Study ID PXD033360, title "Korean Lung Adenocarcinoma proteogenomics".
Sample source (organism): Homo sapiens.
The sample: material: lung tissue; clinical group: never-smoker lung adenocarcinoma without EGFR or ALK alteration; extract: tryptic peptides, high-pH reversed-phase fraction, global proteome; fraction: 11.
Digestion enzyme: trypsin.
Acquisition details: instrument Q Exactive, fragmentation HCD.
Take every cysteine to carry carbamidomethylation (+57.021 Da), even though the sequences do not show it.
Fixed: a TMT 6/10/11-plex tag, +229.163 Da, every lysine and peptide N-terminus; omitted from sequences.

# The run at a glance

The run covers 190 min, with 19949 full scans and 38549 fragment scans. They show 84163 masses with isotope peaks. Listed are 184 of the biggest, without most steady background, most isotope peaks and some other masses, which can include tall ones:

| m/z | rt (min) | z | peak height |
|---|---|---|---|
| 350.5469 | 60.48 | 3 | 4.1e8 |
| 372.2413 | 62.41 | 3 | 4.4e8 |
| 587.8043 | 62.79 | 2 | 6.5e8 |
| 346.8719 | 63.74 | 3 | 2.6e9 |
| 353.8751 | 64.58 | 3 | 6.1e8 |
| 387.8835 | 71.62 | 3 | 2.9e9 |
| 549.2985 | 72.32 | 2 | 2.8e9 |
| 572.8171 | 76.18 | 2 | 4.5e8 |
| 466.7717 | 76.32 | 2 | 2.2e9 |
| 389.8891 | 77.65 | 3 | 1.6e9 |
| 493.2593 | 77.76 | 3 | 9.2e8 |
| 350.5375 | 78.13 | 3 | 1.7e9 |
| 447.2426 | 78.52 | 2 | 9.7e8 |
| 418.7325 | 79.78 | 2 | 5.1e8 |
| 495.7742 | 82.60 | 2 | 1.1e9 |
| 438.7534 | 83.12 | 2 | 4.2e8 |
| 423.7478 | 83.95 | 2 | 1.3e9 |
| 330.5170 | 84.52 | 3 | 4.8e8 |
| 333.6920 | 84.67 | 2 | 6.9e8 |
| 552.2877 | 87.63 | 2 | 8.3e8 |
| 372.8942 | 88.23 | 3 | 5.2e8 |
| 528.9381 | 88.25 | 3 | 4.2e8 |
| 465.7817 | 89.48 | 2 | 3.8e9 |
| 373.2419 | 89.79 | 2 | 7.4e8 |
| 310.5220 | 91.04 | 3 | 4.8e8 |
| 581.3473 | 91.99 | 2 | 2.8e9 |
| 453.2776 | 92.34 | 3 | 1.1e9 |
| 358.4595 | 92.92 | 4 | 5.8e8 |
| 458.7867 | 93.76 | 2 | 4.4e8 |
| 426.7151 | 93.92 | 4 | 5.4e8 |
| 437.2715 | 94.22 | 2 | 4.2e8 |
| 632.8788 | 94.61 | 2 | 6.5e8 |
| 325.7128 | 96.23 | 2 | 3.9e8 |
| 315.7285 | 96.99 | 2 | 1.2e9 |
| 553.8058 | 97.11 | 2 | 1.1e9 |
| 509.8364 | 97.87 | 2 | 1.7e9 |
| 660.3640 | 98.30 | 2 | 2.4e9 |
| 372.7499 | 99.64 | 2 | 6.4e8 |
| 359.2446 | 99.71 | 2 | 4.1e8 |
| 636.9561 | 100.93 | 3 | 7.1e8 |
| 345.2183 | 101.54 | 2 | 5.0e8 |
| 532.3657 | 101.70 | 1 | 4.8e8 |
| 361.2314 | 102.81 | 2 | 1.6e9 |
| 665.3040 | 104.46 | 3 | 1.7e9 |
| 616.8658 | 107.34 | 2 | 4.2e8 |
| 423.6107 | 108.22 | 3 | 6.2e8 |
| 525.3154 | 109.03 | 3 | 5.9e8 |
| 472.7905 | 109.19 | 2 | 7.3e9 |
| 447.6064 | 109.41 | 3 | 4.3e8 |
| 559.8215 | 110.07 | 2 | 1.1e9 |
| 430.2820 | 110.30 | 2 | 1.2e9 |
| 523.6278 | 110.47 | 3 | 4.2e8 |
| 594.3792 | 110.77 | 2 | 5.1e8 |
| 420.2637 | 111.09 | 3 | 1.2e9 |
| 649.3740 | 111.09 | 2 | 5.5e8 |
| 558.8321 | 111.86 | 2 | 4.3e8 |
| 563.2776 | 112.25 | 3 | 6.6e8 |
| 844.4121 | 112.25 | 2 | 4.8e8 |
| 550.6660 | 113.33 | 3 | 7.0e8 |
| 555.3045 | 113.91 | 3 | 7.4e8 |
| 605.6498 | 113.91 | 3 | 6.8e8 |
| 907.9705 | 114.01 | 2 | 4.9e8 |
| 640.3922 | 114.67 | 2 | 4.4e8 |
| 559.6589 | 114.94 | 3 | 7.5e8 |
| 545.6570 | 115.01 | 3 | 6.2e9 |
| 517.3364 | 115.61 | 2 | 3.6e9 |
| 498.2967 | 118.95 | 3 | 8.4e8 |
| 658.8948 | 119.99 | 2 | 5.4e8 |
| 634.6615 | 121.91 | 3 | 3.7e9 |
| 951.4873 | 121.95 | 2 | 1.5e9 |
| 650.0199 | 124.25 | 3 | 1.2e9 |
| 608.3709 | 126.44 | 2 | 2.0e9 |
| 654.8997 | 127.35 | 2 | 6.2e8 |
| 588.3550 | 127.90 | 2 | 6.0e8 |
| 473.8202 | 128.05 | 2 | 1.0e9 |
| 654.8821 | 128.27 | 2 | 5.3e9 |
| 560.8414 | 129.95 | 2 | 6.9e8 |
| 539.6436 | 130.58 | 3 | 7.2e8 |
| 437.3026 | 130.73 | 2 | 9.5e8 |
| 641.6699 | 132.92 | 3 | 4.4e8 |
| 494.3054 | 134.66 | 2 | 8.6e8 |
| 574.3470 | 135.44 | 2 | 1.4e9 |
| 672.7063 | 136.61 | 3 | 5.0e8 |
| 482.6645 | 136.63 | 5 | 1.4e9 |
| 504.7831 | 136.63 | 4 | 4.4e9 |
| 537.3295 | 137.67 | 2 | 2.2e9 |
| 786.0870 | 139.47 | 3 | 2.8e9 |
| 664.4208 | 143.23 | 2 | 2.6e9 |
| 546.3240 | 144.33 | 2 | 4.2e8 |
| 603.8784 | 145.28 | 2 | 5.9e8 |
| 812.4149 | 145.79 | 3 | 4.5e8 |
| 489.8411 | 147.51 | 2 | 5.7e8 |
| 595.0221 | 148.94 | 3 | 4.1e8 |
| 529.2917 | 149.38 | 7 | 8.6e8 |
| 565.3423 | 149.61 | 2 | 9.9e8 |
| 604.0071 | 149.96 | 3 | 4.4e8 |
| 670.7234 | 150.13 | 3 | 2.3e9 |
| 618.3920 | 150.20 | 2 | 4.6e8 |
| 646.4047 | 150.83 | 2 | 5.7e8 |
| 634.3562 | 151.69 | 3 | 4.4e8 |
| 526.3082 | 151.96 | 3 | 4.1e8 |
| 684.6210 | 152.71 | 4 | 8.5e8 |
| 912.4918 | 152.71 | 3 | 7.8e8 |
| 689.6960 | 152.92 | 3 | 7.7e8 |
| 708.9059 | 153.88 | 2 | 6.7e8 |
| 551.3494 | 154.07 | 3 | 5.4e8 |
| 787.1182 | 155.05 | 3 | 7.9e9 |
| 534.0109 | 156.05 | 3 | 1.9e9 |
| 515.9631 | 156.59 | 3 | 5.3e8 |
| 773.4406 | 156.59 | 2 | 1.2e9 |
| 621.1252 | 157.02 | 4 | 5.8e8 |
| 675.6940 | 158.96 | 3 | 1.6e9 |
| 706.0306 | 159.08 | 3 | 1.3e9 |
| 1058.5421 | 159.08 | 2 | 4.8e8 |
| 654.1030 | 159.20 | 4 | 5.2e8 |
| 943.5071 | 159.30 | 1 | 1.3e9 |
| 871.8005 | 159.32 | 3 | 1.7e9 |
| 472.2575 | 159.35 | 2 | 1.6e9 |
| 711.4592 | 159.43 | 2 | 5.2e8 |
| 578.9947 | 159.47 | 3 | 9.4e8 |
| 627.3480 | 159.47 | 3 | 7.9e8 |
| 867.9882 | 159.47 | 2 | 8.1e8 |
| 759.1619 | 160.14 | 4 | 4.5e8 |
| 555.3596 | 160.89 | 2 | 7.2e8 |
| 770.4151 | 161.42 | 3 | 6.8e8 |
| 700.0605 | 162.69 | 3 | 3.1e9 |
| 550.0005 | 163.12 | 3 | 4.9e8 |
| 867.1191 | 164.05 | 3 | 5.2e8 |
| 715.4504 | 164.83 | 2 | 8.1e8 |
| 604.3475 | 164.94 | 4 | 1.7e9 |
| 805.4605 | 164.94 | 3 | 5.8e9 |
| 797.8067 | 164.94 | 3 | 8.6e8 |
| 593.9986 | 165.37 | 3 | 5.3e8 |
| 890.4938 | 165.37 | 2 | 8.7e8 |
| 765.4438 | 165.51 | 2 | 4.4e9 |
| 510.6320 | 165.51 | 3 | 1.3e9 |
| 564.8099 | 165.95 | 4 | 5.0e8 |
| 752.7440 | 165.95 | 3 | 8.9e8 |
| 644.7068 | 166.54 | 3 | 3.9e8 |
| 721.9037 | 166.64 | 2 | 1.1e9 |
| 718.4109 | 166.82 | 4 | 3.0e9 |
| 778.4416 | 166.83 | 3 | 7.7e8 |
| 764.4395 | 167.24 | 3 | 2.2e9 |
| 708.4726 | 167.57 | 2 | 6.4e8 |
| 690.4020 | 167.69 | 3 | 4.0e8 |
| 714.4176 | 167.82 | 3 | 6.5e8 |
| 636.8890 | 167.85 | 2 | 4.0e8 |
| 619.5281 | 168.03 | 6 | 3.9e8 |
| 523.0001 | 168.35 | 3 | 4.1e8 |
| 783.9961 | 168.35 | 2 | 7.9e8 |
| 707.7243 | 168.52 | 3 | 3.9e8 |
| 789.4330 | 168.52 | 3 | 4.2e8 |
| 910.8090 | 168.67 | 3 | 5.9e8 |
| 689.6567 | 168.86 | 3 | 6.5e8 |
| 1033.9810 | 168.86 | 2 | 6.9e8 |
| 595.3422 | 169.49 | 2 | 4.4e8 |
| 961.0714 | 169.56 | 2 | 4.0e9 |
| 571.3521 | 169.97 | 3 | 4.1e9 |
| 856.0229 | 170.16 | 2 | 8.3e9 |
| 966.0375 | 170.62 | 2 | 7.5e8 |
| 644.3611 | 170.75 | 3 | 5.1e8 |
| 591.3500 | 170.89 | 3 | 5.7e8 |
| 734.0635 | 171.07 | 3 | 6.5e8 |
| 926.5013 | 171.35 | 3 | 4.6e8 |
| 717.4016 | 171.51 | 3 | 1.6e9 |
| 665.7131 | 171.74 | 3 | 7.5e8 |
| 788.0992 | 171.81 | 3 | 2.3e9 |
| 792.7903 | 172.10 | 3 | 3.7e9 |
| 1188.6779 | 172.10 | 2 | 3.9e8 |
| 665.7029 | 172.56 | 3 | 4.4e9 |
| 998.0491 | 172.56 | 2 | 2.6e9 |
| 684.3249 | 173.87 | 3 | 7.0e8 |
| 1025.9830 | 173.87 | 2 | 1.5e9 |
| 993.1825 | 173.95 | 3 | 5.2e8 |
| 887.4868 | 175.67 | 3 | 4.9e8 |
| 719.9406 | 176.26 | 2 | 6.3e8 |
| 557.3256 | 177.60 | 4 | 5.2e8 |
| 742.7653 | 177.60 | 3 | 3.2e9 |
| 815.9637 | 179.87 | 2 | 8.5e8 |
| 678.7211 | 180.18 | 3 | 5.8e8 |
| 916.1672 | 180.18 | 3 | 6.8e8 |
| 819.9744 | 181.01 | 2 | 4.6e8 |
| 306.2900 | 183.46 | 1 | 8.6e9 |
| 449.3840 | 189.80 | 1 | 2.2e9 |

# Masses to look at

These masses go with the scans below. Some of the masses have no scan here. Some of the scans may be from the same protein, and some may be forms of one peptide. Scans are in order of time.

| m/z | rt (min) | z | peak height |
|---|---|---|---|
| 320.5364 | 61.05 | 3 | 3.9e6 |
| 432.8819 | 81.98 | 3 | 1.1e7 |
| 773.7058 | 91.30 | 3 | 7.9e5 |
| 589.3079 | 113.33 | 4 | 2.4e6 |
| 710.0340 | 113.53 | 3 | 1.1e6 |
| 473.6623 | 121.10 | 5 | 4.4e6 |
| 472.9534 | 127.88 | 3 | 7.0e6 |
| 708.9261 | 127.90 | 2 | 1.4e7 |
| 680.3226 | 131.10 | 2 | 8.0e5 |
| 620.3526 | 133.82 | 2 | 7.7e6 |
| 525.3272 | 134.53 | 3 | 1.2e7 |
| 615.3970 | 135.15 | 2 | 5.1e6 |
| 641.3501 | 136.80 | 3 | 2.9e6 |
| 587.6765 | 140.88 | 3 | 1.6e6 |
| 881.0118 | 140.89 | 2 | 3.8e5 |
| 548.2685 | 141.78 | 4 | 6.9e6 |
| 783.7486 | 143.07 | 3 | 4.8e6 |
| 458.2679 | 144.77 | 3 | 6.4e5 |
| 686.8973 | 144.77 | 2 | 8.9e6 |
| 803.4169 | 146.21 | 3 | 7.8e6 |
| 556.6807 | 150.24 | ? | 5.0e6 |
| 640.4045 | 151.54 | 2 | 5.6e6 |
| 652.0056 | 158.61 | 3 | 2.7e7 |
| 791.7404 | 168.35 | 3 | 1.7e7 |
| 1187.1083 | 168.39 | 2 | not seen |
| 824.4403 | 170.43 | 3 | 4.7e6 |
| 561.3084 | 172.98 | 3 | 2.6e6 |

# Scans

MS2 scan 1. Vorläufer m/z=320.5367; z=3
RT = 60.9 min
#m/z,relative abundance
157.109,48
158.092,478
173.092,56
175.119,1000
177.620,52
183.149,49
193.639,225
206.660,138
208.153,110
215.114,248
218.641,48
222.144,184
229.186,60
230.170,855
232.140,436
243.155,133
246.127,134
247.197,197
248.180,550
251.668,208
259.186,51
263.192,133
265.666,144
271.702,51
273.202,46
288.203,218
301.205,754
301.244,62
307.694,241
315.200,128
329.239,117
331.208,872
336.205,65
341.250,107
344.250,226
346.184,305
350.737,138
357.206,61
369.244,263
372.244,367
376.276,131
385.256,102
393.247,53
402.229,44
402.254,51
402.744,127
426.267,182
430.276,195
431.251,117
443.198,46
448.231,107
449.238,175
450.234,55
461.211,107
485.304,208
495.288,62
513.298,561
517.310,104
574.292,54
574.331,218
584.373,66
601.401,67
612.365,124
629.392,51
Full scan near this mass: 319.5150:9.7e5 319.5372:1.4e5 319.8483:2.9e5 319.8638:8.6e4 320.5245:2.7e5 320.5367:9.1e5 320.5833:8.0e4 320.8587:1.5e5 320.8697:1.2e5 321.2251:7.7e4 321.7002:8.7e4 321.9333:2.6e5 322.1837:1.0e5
Sequence: RGSVVGR
Chance of being right: 0.99
Alternatives: -
Interpreted peaks: [(175.119, "y1"), (232.140, "y2"), (331.208, "y3"), (430.276, "y4"), (517.310, "y5"), (574.331, "y6"), (193.639, "b1++"), (265.666, "b3++"), (629.392, "b4"), (315.200, "b4++"), (393.247, "b6++"), (157.109, "y1-H2O"), (158.092, "y1-NH3"), (215.114, "y2-NH3"), (426.267, "b2-NH3"), (513.298, "b3-NH3"), (612.365, "b4-NH3"), (601.401, "a4"), (230.170, "cleaved tag")]

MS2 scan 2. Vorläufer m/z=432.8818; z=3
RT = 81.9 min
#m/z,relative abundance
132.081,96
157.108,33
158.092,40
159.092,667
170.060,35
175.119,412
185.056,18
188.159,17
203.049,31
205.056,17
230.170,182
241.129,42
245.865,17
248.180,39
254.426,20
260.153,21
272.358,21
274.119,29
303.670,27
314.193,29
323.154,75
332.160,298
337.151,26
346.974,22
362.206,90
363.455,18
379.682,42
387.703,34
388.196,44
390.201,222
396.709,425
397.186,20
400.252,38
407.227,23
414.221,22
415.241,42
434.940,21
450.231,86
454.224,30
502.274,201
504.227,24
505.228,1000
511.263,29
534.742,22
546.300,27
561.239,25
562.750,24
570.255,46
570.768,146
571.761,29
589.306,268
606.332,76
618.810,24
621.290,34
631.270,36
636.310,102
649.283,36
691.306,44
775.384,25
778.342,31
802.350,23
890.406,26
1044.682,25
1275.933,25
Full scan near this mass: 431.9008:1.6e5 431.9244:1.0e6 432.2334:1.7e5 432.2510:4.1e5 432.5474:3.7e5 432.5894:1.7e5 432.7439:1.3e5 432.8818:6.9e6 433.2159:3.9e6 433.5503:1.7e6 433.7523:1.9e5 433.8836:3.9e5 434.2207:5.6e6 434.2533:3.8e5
Sequence: CDWSSTRR
Chance of being right: 0.99
Alternatives: -
Interpreted peaks: [(175.119, "y1"), (260.153, "y4++"), (606.332, "y5"), (303.670, "y5++"), (396.709, "y6++"), (454.224, "y7++"), (390.201, "b1"), (505.228, "b2"), (691.306, "b3"), (778.342, "b4"), (157.108, "y1-H2O"), (158.092, "y1-NH3"), (314.193, "y2-NH3"), (415.241, "y3-NH3"), (502.274, "y4-NH3"), (589.306, "y5-NH3"), (775.384, "y6-NH3"), (387.703, "y6-H2O++"), (388.196, "y6-NH3++"), (890.406, "y7-NH3"), (362.206, "a1"), (274.119, "internal WS"), (159.092, "W immonium"), (230.170, "cleaved tag")]

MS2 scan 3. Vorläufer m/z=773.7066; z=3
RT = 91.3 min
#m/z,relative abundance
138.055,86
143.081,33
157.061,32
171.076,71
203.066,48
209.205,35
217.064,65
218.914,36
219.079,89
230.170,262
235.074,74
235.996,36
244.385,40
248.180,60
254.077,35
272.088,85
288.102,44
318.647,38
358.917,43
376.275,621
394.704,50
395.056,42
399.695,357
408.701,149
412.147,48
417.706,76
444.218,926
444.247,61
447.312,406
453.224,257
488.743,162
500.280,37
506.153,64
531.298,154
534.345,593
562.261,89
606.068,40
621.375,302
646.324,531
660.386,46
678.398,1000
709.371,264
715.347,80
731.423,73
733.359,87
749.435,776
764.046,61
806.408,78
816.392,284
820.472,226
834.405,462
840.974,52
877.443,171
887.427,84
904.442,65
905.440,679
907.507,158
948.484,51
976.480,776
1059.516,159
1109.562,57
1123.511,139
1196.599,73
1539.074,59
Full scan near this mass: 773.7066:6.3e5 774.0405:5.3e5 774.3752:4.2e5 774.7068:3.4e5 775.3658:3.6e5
Sequence: TAEDSTAAM(ox)SSDSAAGSSAK
Chance of being right: 0.99
Alternatives: -
Interpreted peaks: [(376.275, "y1"), (447.312, "y2"), (534.345, "y3"), (621.375, "y4"), (678.398, "y5"), (749.435, "y6"), (820.472, "y7"), (907.507, "y8"), (1109.562, "y10"), (1196.599, "y11"), (531.298, "b3"), (646.324, "b4"), (733.359, "b5"), (834.405, "b6"), (905.440, "b7"), (976.480, "b8"), (1123.511, "b9"), (660.386, "y5-H2O"), (731.423, "y6-H2O"), (715.347, "b5-H2O"), (816.392, "b6-H2O"), (887.427, "b7-H2O"), (1059.516, "b9-CH4SO"), (806.408, "a6"), (877.443, "a7"), (948.484, "a8"), (143.081, "internal AA"), (203.066, "internal DS"), (217.064, "internal M(ox)S-H2O"), (219.079, "internal AM(ox)"), (235.074, "internal M(ox)S"), (230.170, "cleaved tag")]

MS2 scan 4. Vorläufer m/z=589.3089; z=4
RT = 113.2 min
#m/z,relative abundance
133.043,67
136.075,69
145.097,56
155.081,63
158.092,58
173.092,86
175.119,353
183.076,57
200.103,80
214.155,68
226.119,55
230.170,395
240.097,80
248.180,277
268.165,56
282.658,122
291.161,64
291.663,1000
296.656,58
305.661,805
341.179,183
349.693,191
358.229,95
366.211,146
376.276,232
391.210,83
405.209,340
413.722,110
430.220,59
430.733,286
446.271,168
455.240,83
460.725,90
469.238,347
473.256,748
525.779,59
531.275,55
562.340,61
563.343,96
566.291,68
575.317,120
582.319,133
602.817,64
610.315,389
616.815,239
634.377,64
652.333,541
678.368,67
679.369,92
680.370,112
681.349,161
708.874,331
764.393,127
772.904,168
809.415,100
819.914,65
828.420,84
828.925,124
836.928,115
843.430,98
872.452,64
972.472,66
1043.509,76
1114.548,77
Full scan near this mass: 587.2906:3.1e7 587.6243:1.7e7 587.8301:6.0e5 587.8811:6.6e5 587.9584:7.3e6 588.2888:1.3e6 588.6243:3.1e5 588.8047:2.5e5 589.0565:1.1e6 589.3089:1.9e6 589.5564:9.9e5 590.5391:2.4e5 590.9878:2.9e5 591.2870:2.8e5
Sequence: QDHAQQLATAAEEREASLR with an M+1 precursor
Chance of being right: 0.99
Alternatives: -
Interpreted peaks: [(175.119, "y1"), (446.271, "y4"), (575.317, "y5"), (366.211, "y6++"), (430.733, "y7++"), (566.291, "y10++"), (616.815, "y11++"), (652.333, "y12++"), (708.874, "y13++"), (772.904, "y14++"), (836.928, "y15++"), (872.452, "y16++"), (358.229, "b1"), (473.256, "b2"), (610.315, "b3"), (305.661, "b3++"), (681.349, "b4"), (341.179, "b4++"), (809.415, "b5"), (405.209, "b5++"), (469.238, "b6++"), (525.779, "b7++"), (158.092, "y1-NH3"), (843.430, "y7-NH3"), (972.472, "y8-NH3"), (1043.509, "y9-NH3"), (1114.548, "y10-NH3"), (764.393, "y14-NH3++"), (828.420, "y15-NH3++"), (455.240, "b2-H2O"), (296.656, "b3-H2O++"), (460.725, "b6-NH3++"), (602.817, "b9-H2O++"), (582.319, "a3"), (145.097, "internal AT-CO"), (155.081, "internal AT-H2O"), (173.092, "internal AT"), (200.103, "internal AQ"), (230.170, "cleaved tag"), (828.925, "y15-NH3++ iso1")]

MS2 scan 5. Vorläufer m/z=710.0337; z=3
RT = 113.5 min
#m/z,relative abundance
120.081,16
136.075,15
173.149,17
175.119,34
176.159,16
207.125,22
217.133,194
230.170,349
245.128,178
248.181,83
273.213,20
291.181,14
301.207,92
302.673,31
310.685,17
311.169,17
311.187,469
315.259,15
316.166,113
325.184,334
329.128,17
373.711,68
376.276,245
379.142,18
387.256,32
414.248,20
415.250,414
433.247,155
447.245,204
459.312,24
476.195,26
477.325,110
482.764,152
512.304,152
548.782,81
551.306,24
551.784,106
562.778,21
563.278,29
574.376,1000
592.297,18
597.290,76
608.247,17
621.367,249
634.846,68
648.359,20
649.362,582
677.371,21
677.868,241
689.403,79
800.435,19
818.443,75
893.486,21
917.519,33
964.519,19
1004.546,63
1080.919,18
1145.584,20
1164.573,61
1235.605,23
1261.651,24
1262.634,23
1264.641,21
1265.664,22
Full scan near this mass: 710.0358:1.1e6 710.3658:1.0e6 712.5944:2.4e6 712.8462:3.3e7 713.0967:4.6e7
Sequence: ANPHPFACSVEDPTK
Chance of being right: 0.99
Alternatives: -
Interpreted peaks: [(376.276, "y1"), (477.325, "y2"), (574.376, "y3"), (689.403, "y4"), (818.443, "y5"), (917.519, "y6"), (1004.546, "y7"), (1164.573, "y8"), (1235.605, "y9"), (301.207, "b1"), (415.250, "b2"), (512.304, "b3"), (649.362, "b4"), (325.184, "b4++"), (373.711, "b5++"), (893.486, "b6"), (447.245, "b6++"), (964.519, "b7"), (482.764, "b7++"), (562.778, "b8++"), (459.312, "y2-H2O"), (800.435, "y5-H2O"), (597.290, "b9-H2O++"), (273.213, "a1"), (387.256, "a2"), (621.367, "a4"), (217.133, "internal PF-CO"), (245.128, "internal PF"), (316.166, "internal PFA"), (379.142, "internal FAC"), (476.195, "internal PFAC"), (120.081, "F immonium"), (230.170, "cleaved tag"), (563.278, "b8++ iso1")]

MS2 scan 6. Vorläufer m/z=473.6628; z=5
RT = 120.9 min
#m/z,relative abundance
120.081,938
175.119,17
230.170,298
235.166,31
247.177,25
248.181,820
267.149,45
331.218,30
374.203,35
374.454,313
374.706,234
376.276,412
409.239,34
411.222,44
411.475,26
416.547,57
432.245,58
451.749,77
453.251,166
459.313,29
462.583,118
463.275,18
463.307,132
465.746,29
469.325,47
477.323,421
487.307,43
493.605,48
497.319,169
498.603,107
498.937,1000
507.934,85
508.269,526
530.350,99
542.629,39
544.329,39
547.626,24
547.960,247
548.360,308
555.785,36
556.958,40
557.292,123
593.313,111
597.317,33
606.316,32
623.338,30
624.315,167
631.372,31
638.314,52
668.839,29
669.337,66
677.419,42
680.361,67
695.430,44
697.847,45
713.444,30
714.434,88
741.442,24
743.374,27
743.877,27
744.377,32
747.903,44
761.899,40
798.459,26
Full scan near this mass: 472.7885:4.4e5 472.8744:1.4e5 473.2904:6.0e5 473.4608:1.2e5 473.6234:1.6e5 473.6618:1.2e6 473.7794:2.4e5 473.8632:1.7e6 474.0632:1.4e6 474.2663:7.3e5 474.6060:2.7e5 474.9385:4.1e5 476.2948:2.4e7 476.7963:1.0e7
Sequence: no peptide assigned

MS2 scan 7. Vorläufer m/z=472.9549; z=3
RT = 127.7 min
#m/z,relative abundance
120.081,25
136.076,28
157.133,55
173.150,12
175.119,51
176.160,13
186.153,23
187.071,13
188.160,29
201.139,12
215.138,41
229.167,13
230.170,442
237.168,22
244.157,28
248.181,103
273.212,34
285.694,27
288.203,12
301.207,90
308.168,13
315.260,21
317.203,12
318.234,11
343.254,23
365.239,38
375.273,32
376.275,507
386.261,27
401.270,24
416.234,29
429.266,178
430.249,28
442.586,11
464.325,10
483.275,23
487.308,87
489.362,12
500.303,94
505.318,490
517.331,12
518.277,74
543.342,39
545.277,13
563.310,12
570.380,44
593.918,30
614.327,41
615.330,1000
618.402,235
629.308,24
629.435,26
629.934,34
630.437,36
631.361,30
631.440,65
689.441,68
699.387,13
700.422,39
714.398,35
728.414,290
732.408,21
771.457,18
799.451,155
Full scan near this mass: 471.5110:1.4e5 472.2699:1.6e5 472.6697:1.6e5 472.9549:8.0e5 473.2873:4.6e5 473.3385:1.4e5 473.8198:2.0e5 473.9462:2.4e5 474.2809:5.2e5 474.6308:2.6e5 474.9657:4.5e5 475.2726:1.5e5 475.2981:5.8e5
Sequence: AQADLALEK
Chance of being right: 0.99
Alternatives: -
Interpreted peaks: [(376.275, "y1"), (505.318, "y2"), (618.402, "y3"), (689.441, "y4"), (301.207, "b1"), (429.266, "b2"), (500.303, "b3"), (615.330, "b4"), (728.414, "b5"), (799.451, "b6"), (487.308, "y2-H2O"), (244.157, "y2-H2O++"), (483.275, "b3-NH3"), (273.212, "a1"), (401.270, "a2"), (700.422, "a5"), (771.457, "a6"), (187.071, "internal AD"), (230.170, "cleaved tag")]

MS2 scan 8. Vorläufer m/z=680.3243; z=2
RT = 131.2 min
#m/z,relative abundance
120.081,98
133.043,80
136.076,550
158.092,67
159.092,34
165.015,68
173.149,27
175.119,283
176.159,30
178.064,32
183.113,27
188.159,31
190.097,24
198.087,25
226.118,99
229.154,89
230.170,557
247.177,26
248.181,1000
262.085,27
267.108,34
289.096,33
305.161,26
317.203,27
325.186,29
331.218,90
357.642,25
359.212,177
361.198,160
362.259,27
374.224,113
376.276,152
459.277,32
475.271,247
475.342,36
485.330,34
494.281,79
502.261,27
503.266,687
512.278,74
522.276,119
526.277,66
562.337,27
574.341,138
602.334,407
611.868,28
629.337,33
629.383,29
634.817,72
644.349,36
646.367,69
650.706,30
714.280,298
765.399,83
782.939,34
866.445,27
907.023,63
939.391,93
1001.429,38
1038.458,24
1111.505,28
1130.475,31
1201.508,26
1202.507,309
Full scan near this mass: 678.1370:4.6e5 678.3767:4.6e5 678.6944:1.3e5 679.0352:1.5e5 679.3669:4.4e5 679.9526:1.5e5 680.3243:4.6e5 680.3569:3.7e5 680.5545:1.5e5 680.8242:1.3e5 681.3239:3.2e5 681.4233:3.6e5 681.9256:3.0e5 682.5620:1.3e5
Sequence: unidentified

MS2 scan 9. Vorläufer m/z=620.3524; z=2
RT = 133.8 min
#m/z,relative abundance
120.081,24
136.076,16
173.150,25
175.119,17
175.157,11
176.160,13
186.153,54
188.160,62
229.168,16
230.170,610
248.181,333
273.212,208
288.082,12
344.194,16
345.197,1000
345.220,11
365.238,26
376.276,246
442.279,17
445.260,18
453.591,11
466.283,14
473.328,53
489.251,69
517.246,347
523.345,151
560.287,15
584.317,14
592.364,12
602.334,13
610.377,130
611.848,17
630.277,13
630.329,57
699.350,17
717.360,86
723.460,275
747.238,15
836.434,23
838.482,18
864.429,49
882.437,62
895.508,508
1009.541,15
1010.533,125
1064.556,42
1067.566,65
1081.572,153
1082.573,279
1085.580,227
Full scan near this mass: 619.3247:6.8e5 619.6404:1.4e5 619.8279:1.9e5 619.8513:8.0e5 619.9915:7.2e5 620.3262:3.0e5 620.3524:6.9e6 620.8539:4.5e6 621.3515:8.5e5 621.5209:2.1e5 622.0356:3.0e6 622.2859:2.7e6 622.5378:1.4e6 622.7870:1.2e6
Sequence: N(deam)GDLSFK
Chance of being right: 0.99
Alternatives: -
Interpreted peaks: [(376.276, "y1"), (523.345, "y2"), (610.377, "y3"), (723.460, "y4"), (838.482, "y5"), (895.508, "y6"), (345.197, "b1"), (517.246, "b3"), (630.329, "b4"), (717.360, "b5"), (864.429, "b6"), (592.364, "y3-H2O"), (699.350, "b5-H2O"), (489.251, "a3"), (602.334, "a4"), (836.434, "a6"), (120.081, "F immonium"), (230.170, "cleaved tag")]

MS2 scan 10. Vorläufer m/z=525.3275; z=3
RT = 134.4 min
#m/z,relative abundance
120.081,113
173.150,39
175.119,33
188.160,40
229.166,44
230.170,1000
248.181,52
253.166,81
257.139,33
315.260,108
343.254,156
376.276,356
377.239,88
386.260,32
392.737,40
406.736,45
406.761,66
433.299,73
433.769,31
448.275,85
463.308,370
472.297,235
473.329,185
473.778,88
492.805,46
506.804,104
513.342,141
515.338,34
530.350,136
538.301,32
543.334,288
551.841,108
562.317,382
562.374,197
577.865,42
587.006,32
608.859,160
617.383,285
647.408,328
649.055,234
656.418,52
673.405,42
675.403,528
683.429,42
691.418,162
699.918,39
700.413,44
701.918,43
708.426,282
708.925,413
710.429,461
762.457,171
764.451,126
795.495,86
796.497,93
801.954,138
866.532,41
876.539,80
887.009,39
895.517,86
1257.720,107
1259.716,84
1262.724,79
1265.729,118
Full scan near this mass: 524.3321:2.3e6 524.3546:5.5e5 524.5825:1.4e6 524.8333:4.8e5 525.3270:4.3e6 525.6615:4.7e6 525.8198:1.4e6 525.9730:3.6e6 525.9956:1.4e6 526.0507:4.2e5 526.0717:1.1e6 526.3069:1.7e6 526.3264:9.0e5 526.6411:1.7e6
Sequence: LEALRAEVSK
Chance of being right: 0.99
Alternatives: -
Interpreted peaks: [(376.276, "y1"), (463.308, "y2"), (562.374, "y3"), (691.418, "y4"), (762.457, "y5"), (551.841, "y8++"), (343.254, "b1"), (472.297, "b2"), (543.334, "b3"), (656.418, "b4"), (406.761, "b5++"), (506.804, "b7++"), (673.405, "y4-H2O"), (795.495, "b5-NH3"), (866.532, "b6-NH3"), (433.769, "b6-NH3++"), (315.260, "a1"), (515.338, "a3"), (230.170, "cleaved tag")]
Probably co-isolated: FAGGLHFSGPK/3 at m/z 525.97, with b2 448.275, y2 473.329, y3 530.350, b4 562.317, y4 617.383, b5 675.403, y5 764.451

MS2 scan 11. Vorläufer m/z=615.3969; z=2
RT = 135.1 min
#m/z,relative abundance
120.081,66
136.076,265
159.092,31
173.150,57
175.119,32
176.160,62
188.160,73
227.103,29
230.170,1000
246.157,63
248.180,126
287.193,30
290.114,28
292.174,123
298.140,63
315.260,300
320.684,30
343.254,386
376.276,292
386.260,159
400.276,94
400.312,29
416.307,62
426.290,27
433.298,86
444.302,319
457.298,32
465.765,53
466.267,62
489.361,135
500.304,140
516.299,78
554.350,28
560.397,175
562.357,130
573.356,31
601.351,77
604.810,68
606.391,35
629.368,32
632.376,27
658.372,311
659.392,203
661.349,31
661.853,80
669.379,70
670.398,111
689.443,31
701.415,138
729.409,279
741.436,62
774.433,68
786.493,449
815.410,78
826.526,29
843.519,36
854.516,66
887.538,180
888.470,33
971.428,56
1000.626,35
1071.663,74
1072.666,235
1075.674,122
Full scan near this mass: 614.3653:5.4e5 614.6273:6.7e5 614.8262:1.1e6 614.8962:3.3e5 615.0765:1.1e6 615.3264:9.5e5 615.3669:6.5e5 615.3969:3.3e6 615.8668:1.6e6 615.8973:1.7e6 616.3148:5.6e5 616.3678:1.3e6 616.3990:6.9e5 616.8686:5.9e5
Sequence: LTPEALK
Chance of being right: 0.99
Alternatives: -
Interpreted peaks: [(376.276, "y1"), (489.361, "y2"), (560.397, "y3"), (689.443, "y4"), (786.493, "y5"), (887.538, "y6"), (343.254, "b1"), (444.302, "b2"), (670.398, "b4"), (741.436, "b5"), (854.516, "b6"), (426.290, "b2-H2O"), (315.260, "a1"), (416.307, "a2"), (826.526, "a6"), (606.391, "precursor-H2O++"), (298.140, "internal PEA"), (230.170, "cleaved tag")]

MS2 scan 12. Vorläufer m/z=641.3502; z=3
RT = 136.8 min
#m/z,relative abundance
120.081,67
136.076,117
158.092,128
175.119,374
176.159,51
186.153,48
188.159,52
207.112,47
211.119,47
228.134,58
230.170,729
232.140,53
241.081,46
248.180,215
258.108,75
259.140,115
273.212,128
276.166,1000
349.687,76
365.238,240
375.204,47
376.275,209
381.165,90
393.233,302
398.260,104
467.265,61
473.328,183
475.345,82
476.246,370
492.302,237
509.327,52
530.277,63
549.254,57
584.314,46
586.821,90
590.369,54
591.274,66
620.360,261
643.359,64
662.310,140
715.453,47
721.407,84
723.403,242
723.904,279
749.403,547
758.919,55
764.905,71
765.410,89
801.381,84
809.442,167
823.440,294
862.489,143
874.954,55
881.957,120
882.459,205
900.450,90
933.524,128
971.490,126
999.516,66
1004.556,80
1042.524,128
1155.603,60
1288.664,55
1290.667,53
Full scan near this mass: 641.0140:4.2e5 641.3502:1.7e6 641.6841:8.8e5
Sequence: YVQELAAVRADAETR with an M+1 precursor
Chance of being right: 0.99
Alternatives: -
Interpreted peaks: [(175.119, "y1"), (276.166, "y2"), (476.246, "y4"), (591.274, "y5"), (662.310, "y6"), (530.277, "y10++"), (586.821, "y11++"), (764.905, "y14++"), (393.233, "b1"), (492.302, "b2"), (620.360, "b3"), (749.403, "b4"), (862.489, "b5"), (933.524, "b6"), (1004.556, "b7"), (723.403, "b11++"), (758.919, "b12++"), (823.440, "b13++"), (158.092, "y1-NH3"), (259.140, "y2-NH3"), (801.381, "y7-NH3"), (900.450, "y8-NH3"), (971.490, "y9-NH3"), (1042.524, "y10-NH3"), (1155.603, "y11-NH3"), (365.238, "a1"), (721.407, "a4"), (228.134, "internal VQ"), (258.108, "internal QE"), (136.076, "Y immonium"), (230.170, "cleaved tag"), (723.904, "b11++ iso1"), (765.410, "y14++ iso1")]

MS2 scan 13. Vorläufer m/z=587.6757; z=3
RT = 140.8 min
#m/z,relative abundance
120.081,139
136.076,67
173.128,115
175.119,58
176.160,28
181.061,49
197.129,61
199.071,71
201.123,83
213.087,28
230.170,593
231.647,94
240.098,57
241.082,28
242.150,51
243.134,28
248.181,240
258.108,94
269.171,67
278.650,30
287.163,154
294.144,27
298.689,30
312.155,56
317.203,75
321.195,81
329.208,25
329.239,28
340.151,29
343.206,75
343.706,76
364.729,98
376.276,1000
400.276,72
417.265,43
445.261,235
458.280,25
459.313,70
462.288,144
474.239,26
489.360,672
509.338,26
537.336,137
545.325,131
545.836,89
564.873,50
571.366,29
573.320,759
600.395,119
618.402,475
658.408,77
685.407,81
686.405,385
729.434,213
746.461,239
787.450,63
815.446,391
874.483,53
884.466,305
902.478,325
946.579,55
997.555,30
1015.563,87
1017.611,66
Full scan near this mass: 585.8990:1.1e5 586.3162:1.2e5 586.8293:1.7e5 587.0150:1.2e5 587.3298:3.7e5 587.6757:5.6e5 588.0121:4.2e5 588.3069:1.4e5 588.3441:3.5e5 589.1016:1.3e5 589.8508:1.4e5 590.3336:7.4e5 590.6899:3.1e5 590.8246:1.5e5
Sequence: SQQLESLQEIK
Chance of being right: 0.99
Alternatives: -
Interpreted peaks: [(376.276, "y1"), (489.360, "y2"), (618.402, "y3"), (746.461, "y4"), (946.579, "y6"), (317.203, "b1"), (445.261, "b2"), (573.320, "b3"), (686.405, "b4"), (815.446, "b5"), (902.478, "b6"), (1015.563, "b7"), (600.395, "y3-H2O"), (729.434, "y4-NH3"), (364.729, "y4-H2O++"), (884.466, "b6-H2O"), (997.555, "b7-H2O"), (417.265, "a2"), (545.325, "a3"), (658.408, "a4"), (787.450, "a5"), (874.483, "a6"), (173.128, "internal SL-CO"), (201.123, "internal SL"), (240.098, "internal QE-H2O"), (242.150, "internal QL"), (243.134, "internal LE"), (258.108, "internal QE"), (230.170, "cleaved tag")]

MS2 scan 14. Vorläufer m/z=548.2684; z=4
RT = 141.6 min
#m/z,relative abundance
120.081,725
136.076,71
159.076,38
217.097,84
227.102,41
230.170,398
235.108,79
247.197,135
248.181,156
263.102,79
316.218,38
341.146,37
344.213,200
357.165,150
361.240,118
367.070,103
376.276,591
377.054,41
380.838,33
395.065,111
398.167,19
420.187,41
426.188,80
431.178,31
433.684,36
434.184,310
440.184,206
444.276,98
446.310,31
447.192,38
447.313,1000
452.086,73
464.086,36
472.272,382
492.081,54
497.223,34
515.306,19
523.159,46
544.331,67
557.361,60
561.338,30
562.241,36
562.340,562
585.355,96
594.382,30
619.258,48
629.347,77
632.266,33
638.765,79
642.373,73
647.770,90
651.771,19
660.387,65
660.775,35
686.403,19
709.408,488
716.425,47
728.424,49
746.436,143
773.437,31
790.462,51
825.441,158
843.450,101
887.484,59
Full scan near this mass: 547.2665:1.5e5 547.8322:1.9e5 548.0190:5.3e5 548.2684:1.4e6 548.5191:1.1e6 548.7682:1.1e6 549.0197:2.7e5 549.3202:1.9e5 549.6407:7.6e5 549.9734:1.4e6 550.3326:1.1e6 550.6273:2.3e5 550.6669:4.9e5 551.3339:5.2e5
Sequence: unidentified

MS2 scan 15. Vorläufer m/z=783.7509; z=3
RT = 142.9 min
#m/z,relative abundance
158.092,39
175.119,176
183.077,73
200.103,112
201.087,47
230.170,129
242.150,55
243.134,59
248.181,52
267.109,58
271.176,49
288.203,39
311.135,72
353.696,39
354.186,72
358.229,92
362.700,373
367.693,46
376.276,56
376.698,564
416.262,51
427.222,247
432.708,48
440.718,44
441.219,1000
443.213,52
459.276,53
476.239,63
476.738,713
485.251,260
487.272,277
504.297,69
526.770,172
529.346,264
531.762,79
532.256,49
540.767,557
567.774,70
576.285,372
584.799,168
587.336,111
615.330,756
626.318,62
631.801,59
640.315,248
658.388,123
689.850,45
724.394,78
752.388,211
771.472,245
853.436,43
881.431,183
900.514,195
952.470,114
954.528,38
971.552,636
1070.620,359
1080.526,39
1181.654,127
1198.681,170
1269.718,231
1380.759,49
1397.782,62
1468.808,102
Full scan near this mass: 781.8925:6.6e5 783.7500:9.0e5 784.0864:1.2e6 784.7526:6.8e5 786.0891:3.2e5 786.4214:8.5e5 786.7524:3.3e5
Sequence: QEQHEAQAQVAELELQLR
Chance of being right: 0.99
Alternatives: -
Interpreted peaks: [(175.119, "y1"), (288.203, "y2"), (416.262, "y3"), (529.346, "y4"), (658.388, "y5"), (771.472, "y6"), (900.514, "y7"), (971.552, "y8"), (1070.620, "y9"), (1198.681, "y10"), (1269.718, "y11"), (1397.782, "y12"), (1468.808, "y13"), (358.229, "b1"), (487.272, "b2"), (615.330, "b3"), (752.388, "b4"), (376.698, "b4++"), (881.431, "b5"), (441.219, "b5++"), (952.470, "b6"), (476.738, "b6++"), (1080.526, "b7"), (540.767, "b7++"), (576.285, "b8++"), (640.315, "b9++"), (689.850, "b10++"), (158.092, "y1-NH3"), (271.176, "y2-NH3"), (954.528, "y8-NH3"), (1181.654, "y10-NH3"), (1380.759, "y12-NH3"), (367.693, "b4-H2O++"), (432.708, "b5-NH3++"), (531.762, "b7-H2O++"), (532.256, "b7-NH3++"), (567.774, "b8-NH3++"), (631.801, "b9-NH3++"), (459.276, "a2"), (587.336, "a3"), (724.394, "a4"), (853.436, "a5"), (183.077, "internal EA-H2O"), (200.103, "internal AQ"), (201.087, "internal EA"), (242.150, "internal LQ"), (243.134, "internal EL"), (267.109, "internal HE"), (443.213, "internal AELE"), (230.170, "cleaved tag")]

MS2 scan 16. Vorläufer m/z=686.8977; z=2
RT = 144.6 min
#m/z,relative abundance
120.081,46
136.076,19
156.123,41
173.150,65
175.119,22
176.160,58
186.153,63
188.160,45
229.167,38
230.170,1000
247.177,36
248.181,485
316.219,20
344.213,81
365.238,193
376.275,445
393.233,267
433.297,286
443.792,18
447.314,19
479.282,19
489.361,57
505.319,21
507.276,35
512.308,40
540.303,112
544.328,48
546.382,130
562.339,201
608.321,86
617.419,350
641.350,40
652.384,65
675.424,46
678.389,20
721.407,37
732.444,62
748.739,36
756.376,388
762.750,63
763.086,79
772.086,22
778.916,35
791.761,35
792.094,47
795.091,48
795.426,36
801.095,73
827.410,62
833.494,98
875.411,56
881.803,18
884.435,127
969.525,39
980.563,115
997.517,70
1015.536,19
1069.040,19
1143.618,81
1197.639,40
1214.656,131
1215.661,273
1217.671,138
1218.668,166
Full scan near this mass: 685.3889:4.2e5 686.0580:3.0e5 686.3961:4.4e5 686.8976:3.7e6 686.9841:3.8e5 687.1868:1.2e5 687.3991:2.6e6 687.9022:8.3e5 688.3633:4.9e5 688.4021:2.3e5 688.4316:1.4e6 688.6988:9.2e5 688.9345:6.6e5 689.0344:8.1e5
Sequence: YFTDAGLK
Chance of being right: 0.99
Alternatives: -
Interpreted peaks: [(376.275, "y1"), (489.361, "y2"), (546.382, "y3"), (617.419, "y4"), (732.444, "y5"), (833.494, "y6"), (980.563, "y7"), (393.233, "b1"), (540.303, "b2"), (641.350, "b3"), (756.376, "b4"), (827.410, "b5"), (884.435, "b6"), (997.517, "b7"), (365.238, "a1"), (512.308, "a2"), (969.525, "a7"), (678.389, "precursor-NH3++"), (120.081, "F immonium"), (136.076, "Y immonium"), (230.170, "cleaved tag")]

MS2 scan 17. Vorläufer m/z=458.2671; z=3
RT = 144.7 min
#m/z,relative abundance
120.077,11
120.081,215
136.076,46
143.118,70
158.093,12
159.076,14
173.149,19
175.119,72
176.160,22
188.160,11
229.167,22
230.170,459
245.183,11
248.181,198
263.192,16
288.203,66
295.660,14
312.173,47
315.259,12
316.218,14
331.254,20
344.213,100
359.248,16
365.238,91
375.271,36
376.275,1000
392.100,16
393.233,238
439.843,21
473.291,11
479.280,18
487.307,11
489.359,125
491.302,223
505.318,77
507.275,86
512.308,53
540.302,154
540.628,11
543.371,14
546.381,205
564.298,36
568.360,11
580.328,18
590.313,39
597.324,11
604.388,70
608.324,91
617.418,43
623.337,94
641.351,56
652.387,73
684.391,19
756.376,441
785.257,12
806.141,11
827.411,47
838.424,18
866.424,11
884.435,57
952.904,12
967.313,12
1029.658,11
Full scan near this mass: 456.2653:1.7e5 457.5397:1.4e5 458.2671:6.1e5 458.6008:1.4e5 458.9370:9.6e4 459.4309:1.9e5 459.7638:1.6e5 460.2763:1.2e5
The same neutral mass as scan 16, in a different charge state and at about the same time. The peaks in common include that scan's b3, b4, b5, b6, y1, y2, y3 and y4.
Sequence: YFTDAGLK
Chance of being right: 0.99
Alternatives: -
Interpreted peaks: [(376.275, "y1"), (489.359, "y2"), (245.183, "y2++"), (546.381, "y3"), (617.418, "y4"), (393.233, "b1"), (540.302, "b2"), (641.351, "b3"), (756.376, "b4"), (827.411, "b5"), (884.435, "b6"), (359.248, "y1-NH3"), (623.337, "b3-H2O"), (866.424, "b6-H2O"), (365.238, "a1"), (512.308, "a2"), (120.081, "F immonium"), (136.076, "Y immonium"), (230.170, "cleaved tag")]

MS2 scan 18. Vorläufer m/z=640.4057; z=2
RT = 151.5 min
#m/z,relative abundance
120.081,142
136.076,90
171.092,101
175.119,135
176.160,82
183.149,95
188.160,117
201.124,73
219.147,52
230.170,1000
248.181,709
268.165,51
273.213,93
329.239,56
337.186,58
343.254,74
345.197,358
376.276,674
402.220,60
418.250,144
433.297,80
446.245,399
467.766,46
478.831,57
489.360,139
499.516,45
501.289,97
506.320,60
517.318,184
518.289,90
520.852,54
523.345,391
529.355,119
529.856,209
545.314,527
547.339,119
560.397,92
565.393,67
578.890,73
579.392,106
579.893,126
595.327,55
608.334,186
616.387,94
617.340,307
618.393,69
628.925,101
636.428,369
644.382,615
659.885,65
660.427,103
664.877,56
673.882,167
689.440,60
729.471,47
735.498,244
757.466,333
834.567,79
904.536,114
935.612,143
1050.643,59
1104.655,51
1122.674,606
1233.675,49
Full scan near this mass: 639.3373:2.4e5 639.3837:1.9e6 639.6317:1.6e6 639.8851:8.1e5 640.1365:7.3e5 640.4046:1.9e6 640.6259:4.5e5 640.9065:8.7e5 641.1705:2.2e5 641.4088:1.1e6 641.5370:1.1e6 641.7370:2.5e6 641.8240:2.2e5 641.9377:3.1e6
Sequence: DTVVLFK
Chance of being right: 0.99
Alternatives: -
Interpreted peaks: [(376.276, "y1"), (523.345, "y2"), (636.428, "y3"), (735.498, "y4"), (834.567, "y5"), (935.612, "y6"), (345.197, "b1"), (446.245, "b2"), (545.314, "b3"), (644.382, "b4"), (757.466, "b5"), (904.536, "b6"), (506.320, "y2-NH3"), (418.250, "a2"), (517.318, "a3"), (616.387, "a4"), (729.471, "a5"), (201.124, "internal TV"), (120.081, "F immonium"), (230.170, "cleaved tag")]

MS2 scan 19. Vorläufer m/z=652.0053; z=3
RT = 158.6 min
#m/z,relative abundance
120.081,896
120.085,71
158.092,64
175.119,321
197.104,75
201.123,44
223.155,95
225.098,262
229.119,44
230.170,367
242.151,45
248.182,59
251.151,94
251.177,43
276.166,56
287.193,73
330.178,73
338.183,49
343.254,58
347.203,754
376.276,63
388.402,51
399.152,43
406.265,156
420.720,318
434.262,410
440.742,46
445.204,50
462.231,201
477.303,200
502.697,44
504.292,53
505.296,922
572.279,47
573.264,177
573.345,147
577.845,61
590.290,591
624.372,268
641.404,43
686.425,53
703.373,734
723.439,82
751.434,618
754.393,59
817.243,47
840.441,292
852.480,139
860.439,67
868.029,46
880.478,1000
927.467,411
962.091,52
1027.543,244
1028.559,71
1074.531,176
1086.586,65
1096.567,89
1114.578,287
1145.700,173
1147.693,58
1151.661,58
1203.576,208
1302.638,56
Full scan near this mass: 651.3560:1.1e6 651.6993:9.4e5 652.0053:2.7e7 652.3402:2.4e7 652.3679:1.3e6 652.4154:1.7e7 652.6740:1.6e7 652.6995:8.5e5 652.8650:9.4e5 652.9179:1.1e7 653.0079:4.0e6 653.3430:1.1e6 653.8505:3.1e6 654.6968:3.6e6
Sequence: GFAFVEFSHLQDATR
Chance of being right: 0.99
Alternatives: -
Interpreted peaks: [(175.119, "y1"), (276.166, "y2"), (347.203, "y3"), (462.231, "y4"), (590.290, "y5"), (703.373, "y6"), (840.441, "y7"), (420.720, "y7++"), (927.467, "y8"), (1074.531, "y9"), (1203.576, "y10"), (1302.638, "y11"), (287.193, "b1"), (434.262, "b2"), (505.296, "b3"), (751.434, "b5"), (880.478, "b6"), (1027.543, "b7"), (1114.578, "b8"), (158.092, "y1-NH3"), (330.178, "y3-NH3"), (445.204, "y4-NH3"), (572.279, "y5-H2O"), (573.264, "y5-NH3"), (1096.567, "b8-H2O"), (406.265, "a2"), (477.303, "a3"), (723.439, "a5"), (852.480, "a6"), (1086.586, "a8"), (197.104, "internal SH-CO"), (201.123, "internal VE-CO"), (223.155, "internal HL-CO"), (225.098, "internal SH"), (229.119, "internal VE"), (242.151, "internal LQ"), (251.151, "internal HL"), (338.183, "internal SHL"), (120.081, "F immonium"), (230.170, "cleaved tag")]

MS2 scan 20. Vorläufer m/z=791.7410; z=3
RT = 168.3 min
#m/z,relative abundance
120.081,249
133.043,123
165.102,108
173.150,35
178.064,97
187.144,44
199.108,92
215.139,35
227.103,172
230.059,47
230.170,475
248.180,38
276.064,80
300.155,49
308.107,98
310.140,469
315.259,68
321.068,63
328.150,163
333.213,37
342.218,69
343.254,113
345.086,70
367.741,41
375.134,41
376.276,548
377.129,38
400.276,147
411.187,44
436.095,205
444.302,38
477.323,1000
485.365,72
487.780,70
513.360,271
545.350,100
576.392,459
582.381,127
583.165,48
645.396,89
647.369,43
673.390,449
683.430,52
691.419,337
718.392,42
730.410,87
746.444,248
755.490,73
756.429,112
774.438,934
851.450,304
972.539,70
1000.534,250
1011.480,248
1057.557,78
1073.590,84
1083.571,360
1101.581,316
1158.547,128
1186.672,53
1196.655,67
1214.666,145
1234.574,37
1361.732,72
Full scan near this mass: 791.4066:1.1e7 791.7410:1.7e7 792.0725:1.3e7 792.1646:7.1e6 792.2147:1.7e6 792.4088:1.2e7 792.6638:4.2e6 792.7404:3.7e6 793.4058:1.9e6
Sequence: LGLCTPETLFCCDVTK with an M+1 precursor
Chance of being right: 0.99
Alternatives: -
Interpreted peaks: [(376.276, "y1"), (477.323, "y2"), (576.392, "y3"), (691.419, "y4"), (851.450, "y5"), (1011.480, "y6"), (1158.547, "y7"), (343.254, "b1"), (400.276, "b2"), (513.360, "b3"), (673.390, "b4"), (774.438, "b5"), (1000.534, "b7"), (1101.581, "b8"), (1214.666, "b9"), (1361.732, "b10"), (756.429, "b5-H2O"), (1083.571, "b8-H2O"), (1196.655, "b9-H2O"), (315.259, "a1"), (485.365, "a3"), (645.396, "a4"), (746.444, "a5"), (972.539, "a7"), (1073.590, "a8"), (1186.672, "a9"), (187.144, "internal TL-CO"), (199.108, "internal TP"), (215.139, "internal TL"), (227.103, "internal PE"), (276.064, "internal CD"), (308.107, "internal FC"), (310.140, "internal TPE-H2O"), (321.068, "internal CC"), (328.150, "internal TPE"), (375.134, "internal CDV"), (436.095, "internal CCD"), (583.165, "internal FCCD"), (120.081, "F immonium"), (133.043, "C(cam) immonium"), (230.170, "cleaved tag")]

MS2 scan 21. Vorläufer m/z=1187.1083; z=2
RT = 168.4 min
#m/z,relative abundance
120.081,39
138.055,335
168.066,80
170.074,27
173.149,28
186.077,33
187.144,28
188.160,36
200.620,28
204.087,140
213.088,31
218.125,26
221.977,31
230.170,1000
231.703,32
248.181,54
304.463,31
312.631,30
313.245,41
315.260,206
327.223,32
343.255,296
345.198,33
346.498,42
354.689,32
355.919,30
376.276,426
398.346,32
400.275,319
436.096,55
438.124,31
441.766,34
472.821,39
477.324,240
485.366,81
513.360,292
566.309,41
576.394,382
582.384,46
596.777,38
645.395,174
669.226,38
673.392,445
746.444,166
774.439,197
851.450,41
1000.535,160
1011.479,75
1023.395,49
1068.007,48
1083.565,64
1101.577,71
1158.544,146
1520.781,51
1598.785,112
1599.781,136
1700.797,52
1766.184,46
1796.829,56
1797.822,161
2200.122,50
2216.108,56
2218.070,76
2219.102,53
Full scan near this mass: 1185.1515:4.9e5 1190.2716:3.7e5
Sequence: LGLCTPETLFCCDVTK with an M+1 precursor
Chance of being right: 0.99
Alternatives: -
Interpreted peaks: [(376.276, "y1"), (477.324, "y2"), (576.394, "y3"), (851.450, "y5"), (1011.479, "y6"), (1158.544, "y7"), (1598.785, "y11"), (343.255, "b1"), (400.275, "b2"), (513.360, "b3"), (673.392, "b4"), (774.439, "b5"), (1000.535, "b7"), (1101.577, "b8"), (1796.829, "b13"), (1083.565, "b8-H2O"), (315.260, "a1"), (485.366, "a3"), (645.395, "a4"), (746.444, "a5"), (436.096, "internal CCD"), (120.081, "F immonium"), (230.170, "cleaved tag"), (1599.781, "y11 iso1"), (1797.822, "b13 iso1")]

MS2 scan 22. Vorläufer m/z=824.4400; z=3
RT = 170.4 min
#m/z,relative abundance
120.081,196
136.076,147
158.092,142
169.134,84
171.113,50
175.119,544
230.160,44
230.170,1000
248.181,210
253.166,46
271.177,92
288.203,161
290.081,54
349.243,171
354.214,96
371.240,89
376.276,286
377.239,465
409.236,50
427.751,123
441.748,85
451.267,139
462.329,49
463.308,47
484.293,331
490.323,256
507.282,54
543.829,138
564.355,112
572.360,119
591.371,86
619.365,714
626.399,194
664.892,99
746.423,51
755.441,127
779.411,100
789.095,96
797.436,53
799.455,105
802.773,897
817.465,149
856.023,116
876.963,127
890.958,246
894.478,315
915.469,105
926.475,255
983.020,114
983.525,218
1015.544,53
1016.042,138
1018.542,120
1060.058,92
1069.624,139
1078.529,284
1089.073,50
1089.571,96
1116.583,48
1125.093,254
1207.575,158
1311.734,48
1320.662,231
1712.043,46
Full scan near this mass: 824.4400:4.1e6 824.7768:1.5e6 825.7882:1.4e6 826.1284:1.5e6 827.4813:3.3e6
Sequence: FLEPTLRLEYCEALAM(ox)LR with an M+1 precursor
Chance of being right: 0.99
Alternatives: -
Interpreted peaks: [(175.119, "y1"), (288.203, "y2"), (377.239, "b1"), (490.323, "b2"), (619.365, "b3"), (817.465, "b5"), (543.829, "b7++"), (664.892, "b9++"), (746.423, "b10++"), (890.958, "b12++"), (926.475, "b13++"), (983.020, "b14++"), (1018.542, "b15++"), (158.092, "y1-NH3"), (271.177, "y2-NH3"), (371.240, "y3-CH4SO"), (626.399, "y6-CH4SO"), (755.441, "y7-CH4SO"), (915.469, "y8-CH4SO"), (1078.529, "y9-CH4SO"), (1207.575, "y10-CH4SO"), (1320.662, "y11-CH4SO"), (799.455, "b5-H2O"), (1069.624, "b7-NH3"), (349.243, "a1"), (462.329, "a2"), (591.371, "a3"), (802.773, "precursor-CH4SO+++"), (120.081, "F immonium"), (136.076, "Y immonium"), (230.170, "cleaved tag"), (983.525, "b14++ iso1")]

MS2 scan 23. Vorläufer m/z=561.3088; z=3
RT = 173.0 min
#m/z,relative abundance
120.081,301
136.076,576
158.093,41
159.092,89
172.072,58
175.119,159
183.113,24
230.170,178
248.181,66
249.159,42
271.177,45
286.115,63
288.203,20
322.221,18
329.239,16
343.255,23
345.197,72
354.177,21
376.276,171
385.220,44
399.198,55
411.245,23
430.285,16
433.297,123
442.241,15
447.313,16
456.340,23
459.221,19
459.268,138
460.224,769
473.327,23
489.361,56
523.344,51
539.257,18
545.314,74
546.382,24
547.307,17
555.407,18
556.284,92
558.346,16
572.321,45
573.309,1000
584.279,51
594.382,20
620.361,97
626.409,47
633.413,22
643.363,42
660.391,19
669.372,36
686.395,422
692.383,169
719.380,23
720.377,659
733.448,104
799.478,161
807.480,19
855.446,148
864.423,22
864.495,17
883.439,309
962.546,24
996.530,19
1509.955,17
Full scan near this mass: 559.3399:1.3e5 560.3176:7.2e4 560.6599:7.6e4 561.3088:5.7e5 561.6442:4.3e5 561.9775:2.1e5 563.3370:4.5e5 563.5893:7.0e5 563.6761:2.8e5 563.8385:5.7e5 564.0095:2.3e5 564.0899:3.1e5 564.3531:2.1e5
Sequence: DDIFYILNGNIR
Chance of being right: 0.99
Alternatives: -
Interpreted peaks: [(175.119, "y1"), (288.203, "y2"), (459.268, "y4"), (686.395, "y6"), (799.478, "y7"), (962.546, "y8"), (345.197, "b1"), (460.224, "b2"), (573.309, "b3"), (720.377, "b4"), (883.439, "b5"), (996.530, "b6"), (158.093, "y1-NH3"), (271.177, "y2-NH3"), (385.220, "y3-NH3"), (442.241, "y4-NH3"), (556.284, "y5-NH3"), (545.314, "a3"), (692.383, "a4"), (855.446, "a5"), (172.072, "internal NG"), (286.115, "internal NGN"), (399.198, "internal LNGN"), (120.081, "F immonium"), (136.076, "Y immonium"), (230.170, "cleaved tag")]

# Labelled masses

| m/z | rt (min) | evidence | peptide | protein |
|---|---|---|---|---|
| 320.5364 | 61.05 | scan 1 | RGSVVGR | SNX33 |
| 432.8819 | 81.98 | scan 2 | CDWSSTRR | ITGAV |
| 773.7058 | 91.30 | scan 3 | TAEDSTAAM(ox)SSDSAAGSSAK | RBM47 |
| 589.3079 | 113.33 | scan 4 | QDHAQQLATAAEEREASLR with an M+1 precursor | NUMA1 |
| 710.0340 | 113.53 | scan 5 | ANPHPFACSVEDPTK | SNX33 |
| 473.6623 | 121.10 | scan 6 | not assigned | - |
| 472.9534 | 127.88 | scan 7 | AQADLALEK | NUMA1 |
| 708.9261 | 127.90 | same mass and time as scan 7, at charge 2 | AQADLALEK | NUMA1 |
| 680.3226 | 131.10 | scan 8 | not assigned | - |
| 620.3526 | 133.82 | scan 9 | N(deam)GDLSFK | NUMA1 (or a close relative) |
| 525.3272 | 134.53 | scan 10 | LEALRAEVSK | NUMA1 |
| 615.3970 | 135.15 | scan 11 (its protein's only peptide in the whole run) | LTPEALK | ARPIN (or a close relative) (rests on one peptide) |
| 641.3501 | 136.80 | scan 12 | YVQELAAVRADAETR with an M+1 precursor | NUMA1 |
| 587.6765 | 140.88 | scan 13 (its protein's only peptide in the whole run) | SQQLESLQEIK | RABEP1 (rests on one peptide) |
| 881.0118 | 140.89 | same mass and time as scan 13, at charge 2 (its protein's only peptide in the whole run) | SQQLESLQEIK | RABEP1 (rests on one peptide) |
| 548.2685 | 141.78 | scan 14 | not assigned | - |
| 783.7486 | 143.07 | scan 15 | QEQHEAQAQVAELELQLR | NUMA1 |
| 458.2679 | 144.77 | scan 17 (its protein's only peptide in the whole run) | YFTDAGLK | BZW2 (rests on one peptide) |
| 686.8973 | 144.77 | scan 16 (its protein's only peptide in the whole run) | YFTDAGLK | BZW2 (rests on one peptide) |
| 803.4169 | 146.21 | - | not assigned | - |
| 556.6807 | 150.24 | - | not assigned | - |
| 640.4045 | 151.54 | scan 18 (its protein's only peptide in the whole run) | DTVVLFK | PDIA2 (rests on one peptide) |
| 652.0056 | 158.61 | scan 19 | GFAFVEFSHLQDATR | RBM10 |
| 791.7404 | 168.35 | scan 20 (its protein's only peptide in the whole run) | LGLCTPETLFCCDVTK with an M+1 precursor | IFI44 (rests on one peptide) |
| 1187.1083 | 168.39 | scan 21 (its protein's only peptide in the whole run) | LGLCTPETLFCCDVTK with an M+1 precursor | IFI44 (rests on one peptide) |
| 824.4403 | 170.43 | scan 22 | FLEPTLRLEYCEALAM(ox)LR with an M+1 precursor | DARS1 |
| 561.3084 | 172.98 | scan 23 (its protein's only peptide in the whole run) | DDIFYILNGNIR | IFI44 (rests on one peptide) |

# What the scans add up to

- Scans 1 and 5: 2 peptides of Sorting nexin-33 (SNX33, Q8WV41). These scans cover residues 175-181 and 225-239 of its 574 residues.
- Scans 4, 7, 9, 10, 12 and 15: 6 peptides of Nuclear mitotic apparatus protein 1 (NUMA1, Q14980). These scans cover residues 320-326, 579-597, 664-681, 1016-1024, 1122-1131 and 1476-1490 of its 2115 residues. 1 of the peptides could also come from a close relative.
- Scans 20, 21 and 23: 2 peptides of Interferon-induced protein 44 (IFI44, Q8TCB0). These scans cover residues 92-107 and 265-276 of its 444 residues.